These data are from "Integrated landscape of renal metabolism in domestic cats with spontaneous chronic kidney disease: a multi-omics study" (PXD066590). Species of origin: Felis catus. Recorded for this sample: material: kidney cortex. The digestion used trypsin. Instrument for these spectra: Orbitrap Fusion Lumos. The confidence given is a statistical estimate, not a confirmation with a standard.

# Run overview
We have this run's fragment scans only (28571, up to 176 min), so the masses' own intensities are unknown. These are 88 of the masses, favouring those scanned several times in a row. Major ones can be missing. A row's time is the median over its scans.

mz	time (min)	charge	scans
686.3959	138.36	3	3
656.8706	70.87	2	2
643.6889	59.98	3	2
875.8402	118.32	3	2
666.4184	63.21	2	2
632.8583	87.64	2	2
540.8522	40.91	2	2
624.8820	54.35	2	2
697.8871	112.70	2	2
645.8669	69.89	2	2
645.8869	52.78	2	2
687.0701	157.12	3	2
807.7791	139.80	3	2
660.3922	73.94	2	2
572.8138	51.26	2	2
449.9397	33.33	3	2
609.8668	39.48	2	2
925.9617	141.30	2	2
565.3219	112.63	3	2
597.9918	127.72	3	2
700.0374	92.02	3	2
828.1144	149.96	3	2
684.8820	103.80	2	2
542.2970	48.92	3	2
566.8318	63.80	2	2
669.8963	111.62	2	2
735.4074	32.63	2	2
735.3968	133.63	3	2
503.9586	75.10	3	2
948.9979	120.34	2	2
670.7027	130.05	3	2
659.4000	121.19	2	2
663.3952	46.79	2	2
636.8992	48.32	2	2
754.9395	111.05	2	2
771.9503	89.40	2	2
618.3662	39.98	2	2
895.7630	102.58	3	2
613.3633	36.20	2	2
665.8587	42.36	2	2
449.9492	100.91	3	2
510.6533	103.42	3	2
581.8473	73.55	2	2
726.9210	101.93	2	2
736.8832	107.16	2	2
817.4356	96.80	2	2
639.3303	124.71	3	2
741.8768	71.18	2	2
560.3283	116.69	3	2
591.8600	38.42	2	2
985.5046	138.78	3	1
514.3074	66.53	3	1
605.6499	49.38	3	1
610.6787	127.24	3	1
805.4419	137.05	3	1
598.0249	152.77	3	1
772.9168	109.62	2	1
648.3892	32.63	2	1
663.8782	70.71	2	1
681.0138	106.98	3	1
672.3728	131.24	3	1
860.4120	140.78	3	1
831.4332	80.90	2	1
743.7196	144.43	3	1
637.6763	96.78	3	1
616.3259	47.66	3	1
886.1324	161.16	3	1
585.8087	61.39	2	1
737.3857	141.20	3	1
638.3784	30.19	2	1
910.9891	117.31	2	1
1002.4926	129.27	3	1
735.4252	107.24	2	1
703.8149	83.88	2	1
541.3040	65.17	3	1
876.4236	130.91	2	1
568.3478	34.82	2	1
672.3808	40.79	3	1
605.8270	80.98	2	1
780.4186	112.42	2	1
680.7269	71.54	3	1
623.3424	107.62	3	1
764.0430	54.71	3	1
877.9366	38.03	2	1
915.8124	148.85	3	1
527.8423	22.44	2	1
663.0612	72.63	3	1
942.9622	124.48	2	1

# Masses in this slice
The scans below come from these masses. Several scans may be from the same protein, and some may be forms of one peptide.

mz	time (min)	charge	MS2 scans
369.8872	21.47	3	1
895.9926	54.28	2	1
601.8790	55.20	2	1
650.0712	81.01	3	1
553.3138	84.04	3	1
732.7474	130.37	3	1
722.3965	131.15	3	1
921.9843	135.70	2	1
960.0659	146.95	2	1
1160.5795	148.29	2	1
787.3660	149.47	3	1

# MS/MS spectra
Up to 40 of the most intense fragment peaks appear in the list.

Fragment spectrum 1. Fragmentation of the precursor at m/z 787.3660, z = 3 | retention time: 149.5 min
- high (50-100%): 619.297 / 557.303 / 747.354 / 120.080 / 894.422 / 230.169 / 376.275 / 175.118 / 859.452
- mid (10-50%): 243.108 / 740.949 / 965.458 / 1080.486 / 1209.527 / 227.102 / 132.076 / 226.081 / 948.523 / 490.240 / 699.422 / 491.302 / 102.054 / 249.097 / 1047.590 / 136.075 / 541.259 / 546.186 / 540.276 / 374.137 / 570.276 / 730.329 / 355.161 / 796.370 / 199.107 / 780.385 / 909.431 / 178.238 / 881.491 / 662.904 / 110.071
Interpretation: NQPEPTIEEIEDAFQGNLC[Carbamidomethyl]R 99%
Peaks accounted for: 102.054 imm(E); 120.080 imm(F); 175.118 y1; 199.107 internal PT; 226.081 b2-NH3; 227.102 internal PE; 243.108 b2; 355.161 internal QPE; 570.276 internal PTIEE; 619.297 y5; 730.329 y6-NH3; 747.354 y6; 780.385 b7; 894.422 y7; 909.431 b8; 965.458 y8; 1080.486 y9; 1209.527 y10

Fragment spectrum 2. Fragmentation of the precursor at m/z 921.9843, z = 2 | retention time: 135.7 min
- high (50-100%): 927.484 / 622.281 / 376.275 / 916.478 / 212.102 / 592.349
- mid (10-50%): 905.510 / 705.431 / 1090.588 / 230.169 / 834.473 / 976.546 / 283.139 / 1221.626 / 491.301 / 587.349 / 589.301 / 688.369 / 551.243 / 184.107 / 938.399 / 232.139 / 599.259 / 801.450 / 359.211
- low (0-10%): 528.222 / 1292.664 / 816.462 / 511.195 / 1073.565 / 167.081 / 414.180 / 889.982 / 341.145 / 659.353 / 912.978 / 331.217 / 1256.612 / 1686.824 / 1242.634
Interpretation: [TMT6plex]-ETEVIDPQDLLEGR 99%
Peaks accounted for: 230.169 tag ion; 232.139 y2; 331.217 a1; 341.145 internal DPQ; 359.211 b1; 587.349 y5; 589.301 b3; 688.369 b4; 801.450 b5; 912.978 precursor-H2O^2; 916.478 b6; 927.484 y8; 1256.612 b9

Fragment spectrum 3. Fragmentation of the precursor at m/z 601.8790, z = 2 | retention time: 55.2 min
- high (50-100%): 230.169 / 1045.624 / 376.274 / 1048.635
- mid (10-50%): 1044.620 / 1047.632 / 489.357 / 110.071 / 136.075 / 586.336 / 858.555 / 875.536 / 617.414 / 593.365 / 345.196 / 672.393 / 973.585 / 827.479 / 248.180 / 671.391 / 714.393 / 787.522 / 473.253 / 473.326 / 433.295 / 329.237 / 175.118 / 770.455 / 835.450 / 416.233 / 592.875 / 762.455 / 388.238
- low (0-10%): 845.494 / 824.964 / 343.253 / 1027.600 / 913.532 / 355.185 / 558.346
Interpretation: [TMT6plex]-DAGIQLK[TMT6plex] 99%
Peaks accounted for: 230.169 tag ion; 345.196 b1; 376.274 y1; 388.238 a2; 416.233 b2; 473.253 b3; 489.357 y2; 558.346 a4; 586.336 b4; 592.875 precursor-H2O^2; 593.365 precursor-NH3^2; 617.414 y3; 714.393 b5; 787.522 y5; 827.479 b6; 858.555 y6

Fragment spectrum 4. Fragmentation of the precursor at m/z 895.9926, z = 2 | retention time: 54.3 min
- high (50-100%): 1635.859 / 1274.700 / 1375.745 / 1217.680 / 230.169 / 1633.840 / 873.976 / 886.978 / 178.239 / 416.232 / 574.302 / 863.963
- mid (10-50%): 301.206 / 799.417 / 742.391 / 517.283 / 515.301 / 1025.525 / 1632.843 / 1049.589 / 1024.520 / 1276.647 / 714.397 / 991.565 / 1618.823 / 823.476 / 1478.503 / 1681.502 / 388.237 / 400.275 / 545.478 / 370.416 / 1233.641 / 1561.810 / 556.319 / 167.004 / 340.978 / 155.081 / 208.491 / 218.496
Interpretation: [TMT6plex]-GETGPAGPAGPIGPVGAR picked at isotope +1 90%
Peaks accounted for: 230.169 tag ion; 388.237 a2; 416.232 b2; 517.283 b3; 556.319 y6; 574.302 b4; 714.397 a6; 742.391 b6; 799.417 b7; 823.476 y9; 886.978 precursor-NH3^2; 991.565 y11; 1024.520 b10; 1025.525 b10+i

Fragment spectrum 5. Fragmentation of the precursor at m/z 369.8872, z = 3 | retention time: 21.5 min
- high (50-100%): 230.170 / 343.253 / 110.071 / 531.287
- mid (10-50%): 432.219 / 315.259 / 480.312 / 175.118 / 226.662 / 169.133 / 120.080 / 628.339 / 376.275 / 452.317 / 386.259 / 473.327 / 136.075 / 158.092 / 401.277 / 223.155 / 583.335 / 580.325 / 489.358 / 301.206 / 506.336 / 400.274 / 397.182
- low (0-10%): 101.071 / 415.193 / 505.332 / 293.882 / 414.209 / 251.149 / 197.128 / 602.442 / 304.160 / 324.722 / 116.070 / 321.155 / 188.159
Interpretation: [TMT6plex]-LHPVQER 99%
Peaks accounted for: 101.071 imm(Q); 110.071 imm(H); 158.092 y1-NH3; 169.133 internal PV-CO; 175.118 y1; 197.128 internal PV; 230.170 tag ion; 304.160 y2; 315.259 a1; 343.253 b1; 414.209 y3-H2O; 415.193 y3-NH3; 432.219 y3; 452.317 a2; 480.312 b2; 531.287 y4; 628.339 y5

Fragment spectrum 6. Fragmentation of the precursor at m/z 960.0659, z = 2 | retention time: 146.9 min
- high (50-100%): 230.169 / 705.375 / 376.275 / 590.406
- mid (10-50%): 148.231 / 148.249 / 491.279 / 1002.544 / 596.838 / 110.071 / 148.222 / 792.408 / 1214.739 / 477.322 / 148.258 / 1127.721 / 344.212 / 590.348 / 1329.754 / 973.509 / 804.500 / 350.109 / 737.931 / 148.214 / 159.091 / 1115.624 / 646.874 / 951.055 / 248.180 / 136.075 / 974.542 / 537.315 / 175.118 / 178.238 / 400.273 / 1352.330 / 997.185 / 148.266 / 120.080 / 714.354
Interpretation: [TMT6plex]-NFVDSPIIVDITK[TMT6plex] 99%
Peaks accounted for: 120.080 imm(F); 230.169 tag ion; 344.212 b1; 376.275 y1; 477.322 y2; 491.279 b2; 590.348 b3; 590.406 y3; 705.375 b4; 792.408 b5; 804.500 y5; 951.055 precursor-H2O^2; 974.542 a7; 1002.544 b7; 1115.624 b8; 1127.721 y8

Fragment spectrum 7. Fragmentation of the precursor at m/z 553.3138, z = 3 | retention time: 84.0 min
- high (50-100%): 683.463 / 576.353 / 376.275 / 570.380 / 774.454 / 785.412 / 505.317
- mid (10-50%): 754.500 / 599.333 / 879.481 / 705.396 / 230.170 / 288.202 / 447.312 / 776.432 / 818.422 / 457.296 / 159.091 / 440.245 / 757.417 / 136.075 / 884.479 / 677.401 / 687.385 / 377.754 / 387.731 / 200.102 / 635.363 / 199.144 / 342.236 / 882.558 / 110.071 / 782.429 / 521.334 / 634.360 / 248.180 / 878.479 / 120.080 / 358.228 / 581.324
Interpretation: [TMT6plex]-AGPGSWVPTEAK[TMT6plex] 99%
Peaks accounted for: 159.091 imm(W); 230.170 tag ion; 358.228 b2; 376.275 y1; 387.731 y5^2; 447.312 y2; 576.353 y3; 581.324 b5-H2O; 599.333 b5; 677.401 y4; 757.417 a6; 774.454 y5; 785.412 b6; 884.479 b7
Looks chimeric with: [TMT6plex]-QVLLAQAEAEK[TMT6plex]/3 at m/z 553.33, with 457.296 b2; 505.317 y2; 570.380 b3; 683.463 b4; 705.396 y4; 754.500 b5; 776.432 y5; 882.558 b6

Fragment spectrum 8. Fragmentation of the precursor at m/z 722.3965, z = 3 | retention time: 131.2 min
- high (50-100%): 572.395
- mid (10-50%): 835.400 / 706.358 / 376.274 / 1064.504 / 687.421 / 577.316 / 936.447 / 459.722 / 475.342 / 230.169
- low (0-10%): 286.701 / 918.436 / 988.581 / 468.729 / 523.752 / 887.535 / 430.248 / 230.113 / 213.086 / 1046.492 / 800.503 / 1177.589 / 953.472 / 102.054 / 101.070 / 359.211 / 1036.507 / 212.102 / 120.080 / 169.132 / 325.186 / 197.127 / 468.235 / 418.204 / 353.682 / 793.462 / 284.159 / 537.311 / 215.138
Interpretation: [TMT6plex]-EAFEETQLTSLDPVK[TMT6plex] 99%
Peaks accounted for: 101.070 imm(Q); 102.054 imm(E); 120.080 imm(F); 169.132 internal PV-CO; 197.127 internal PV; 212.102 internal TQ-H2O; 213.086 internal DP; 215.138 internal LT; 230.113 internal TQ; 230.169 tag ion; 286.701 y3^2; 359.211 b1; 376.274 y1; 430.248 b2; 475.342 y2; 572.395 y3; 577.316 b3; 687.421 y4; 706.358 b4; 800.503 y5; 835.400 b5; 887.535 y6; 918.436 b6-H2O; 936.447 b6; 988.581 y7; 1036.507 a7; 1046.492 b7-H2O; 1064.504 b7; 1177.589 b8

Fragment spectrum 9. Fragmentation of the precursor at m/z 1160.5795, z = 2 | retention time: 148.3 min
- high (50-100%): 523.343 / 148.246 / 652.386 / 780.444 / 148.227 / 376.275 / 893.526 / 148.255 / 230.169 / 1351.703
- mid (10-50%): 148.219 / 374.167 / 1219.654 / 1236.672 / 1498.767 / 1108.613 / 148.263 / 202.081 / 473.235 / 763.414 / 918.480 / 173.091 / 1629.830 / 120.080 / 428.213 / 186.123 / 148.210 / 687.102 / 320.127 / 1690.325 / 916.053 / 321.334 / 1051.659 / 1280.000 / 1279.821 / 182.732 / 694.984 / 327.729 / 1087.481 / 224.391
Interpretation: ATSNVFAMFDQSQIQEFK[TMT6plex] 99%
Peaks accounted for: 120.080 imm(F); 173.091 b2; 202.081 internal SN; 230.169 tag ion; 374.167 b4; 376.275 y1; 473.235 b5; 523.343 y2; 652.386 y3; 763.414 y4-NH3; 780.444 y4; 893.526 y5; 1108.613 y7; 1219.654 y8-NH3; 1236.672 y8; 1351.703 y9; 1498.767 y10

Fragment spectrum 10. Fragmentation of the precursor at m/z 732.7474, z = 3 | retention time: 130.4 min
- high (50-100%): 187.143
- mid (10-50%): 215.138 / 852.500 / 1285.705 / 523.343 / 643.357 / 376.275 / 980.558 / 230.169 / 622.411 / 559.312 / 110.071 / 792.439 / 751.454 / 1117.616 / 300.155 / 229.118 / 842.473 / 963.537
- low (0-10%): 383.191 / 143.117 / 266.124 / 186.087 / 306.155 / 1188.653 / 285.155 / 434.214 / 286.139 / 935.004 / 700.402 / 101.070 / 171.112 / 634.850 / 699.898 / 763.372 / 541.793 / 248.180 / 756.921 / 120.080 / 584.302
Interpretation: TLLDAVANLPAHQTEVFK[TMT6plex] 99%
Peaks accounted for: 101.070 imm(Q); 110.071 imm(H); 120.080 imm(F); 143.117 internal AV-CO; 171.112 internal AV; 186.087 internal AN; 187.143 a2; 215.138 b2; 229.118 internal LD; 230.169 tag ion; 266.124 internal HQ; 285.155 internal VAN; 286.139 internal DAV; 300.155 internal LDA; 306.155 internal PAH; 376.275 y1; 434.214 internal PAHQ; 523.343 y2; 559.312 y7^2; 622.411 y3; 634.850 y9-NH3^2; 643.357 y9^2; 699.898 y10^2; 700.402 y10^2+i; 751.454 y4; 756.921 y11^2; 792.439 y12^2; 852.500 y5; 935.004 y15^2; 963.537 y6-NH3; 980.558 y6; 1117.616 y7; 1188.653 y8; 1285.705 y9

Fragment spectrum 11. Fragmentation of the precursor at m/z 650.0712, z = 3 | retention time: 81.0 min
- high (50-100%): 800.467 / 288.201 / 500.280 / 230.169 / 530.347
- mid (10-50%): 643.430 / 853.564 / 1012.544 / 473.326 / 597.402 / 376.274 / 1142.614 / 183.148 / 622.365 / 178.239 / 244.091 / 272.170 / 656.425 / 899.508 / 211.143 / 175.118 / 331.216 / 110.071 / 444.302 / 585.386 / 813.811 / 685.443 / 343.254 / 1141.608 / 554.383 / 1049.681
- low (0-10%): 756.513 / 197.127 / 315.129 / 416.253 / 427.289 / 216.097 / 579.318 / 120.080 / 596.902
Interpretation: NEANLK[TMT6plex]PVPIIGPK[TMT6plex] 99%
Peaks accounted for: 216.097 a2; 230.169 tag ion; 244.091 b2; 315.129 b3; 376.274 y1; 427.289 y6^2; 473.326 y2; 530.347 y3; 554.383 internal K[TMT6plex]PV; 585.386 internal NLK[TMT6plex]; 643.430 y4; 656.425 internal ANLK[TMT6plex]; 756.513 y5; 853.564 y6; 899.508 b6; 1049.681 y8

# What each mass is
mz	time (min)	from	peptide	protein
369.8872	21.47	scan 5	[TMT6plex]-LHPVQER	XDH
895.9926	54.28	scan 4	[TMT6plex]-GETGPAGPAGPIGPVGAR picked at isotope +1	COL1A1
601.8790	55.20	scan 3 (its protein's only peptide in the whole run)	[TMT6plex]-DAGIQLK[TMT6plex]	SCGB1A1 (rests on one peptide)
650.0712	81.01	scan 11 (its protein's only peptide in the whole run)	NEANLK[TMT6plex]PVPIIGPK[TMT6plex]	SCCPDH (rests on one peptide)
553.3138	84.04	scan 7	[TMT6plex]-AGPGSWVPTEAK[TMT6plex]	SDC4
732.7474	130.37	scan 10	TLLDAVANLPAHQTEVFK[TMT6plex]	XDH
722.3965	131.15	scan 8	[TMT6plex]-EAFEETQLTSLDPVK[TMT6plex]	PNPO
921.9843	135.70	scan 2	[TMT6plex]-ETEVIDPQDLLEGR	SDC4
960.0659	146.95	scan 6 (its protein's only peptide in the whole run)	[TMT6plex]-NFVDSPIIVDITK[TMT6plex]	GBA (rests on one peptide)
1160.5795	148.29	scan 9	ATSNVFAMFDQSQIQEFK[TMT6plex]	MYL9
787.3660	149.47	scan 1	NQPEPTIEEIEDAFQGNLC[Carbamidomethyl]R	XDH

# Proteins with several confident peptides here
- Scans 1, 5 and 10: 3 peptides of Xanthine dehydrogenase/oxidase (XDH, Q9MYW6). These scans cover residues 98-104, 130-149 and 309-326 of its 1331 residues.
- Scans 2 and 7: 2 peptides of Syndecan/Neurexin domain-containing protein (SDC4, A0ABI8A6R7). These scans cover residues 32-45 and 102-113 of its 207 residues.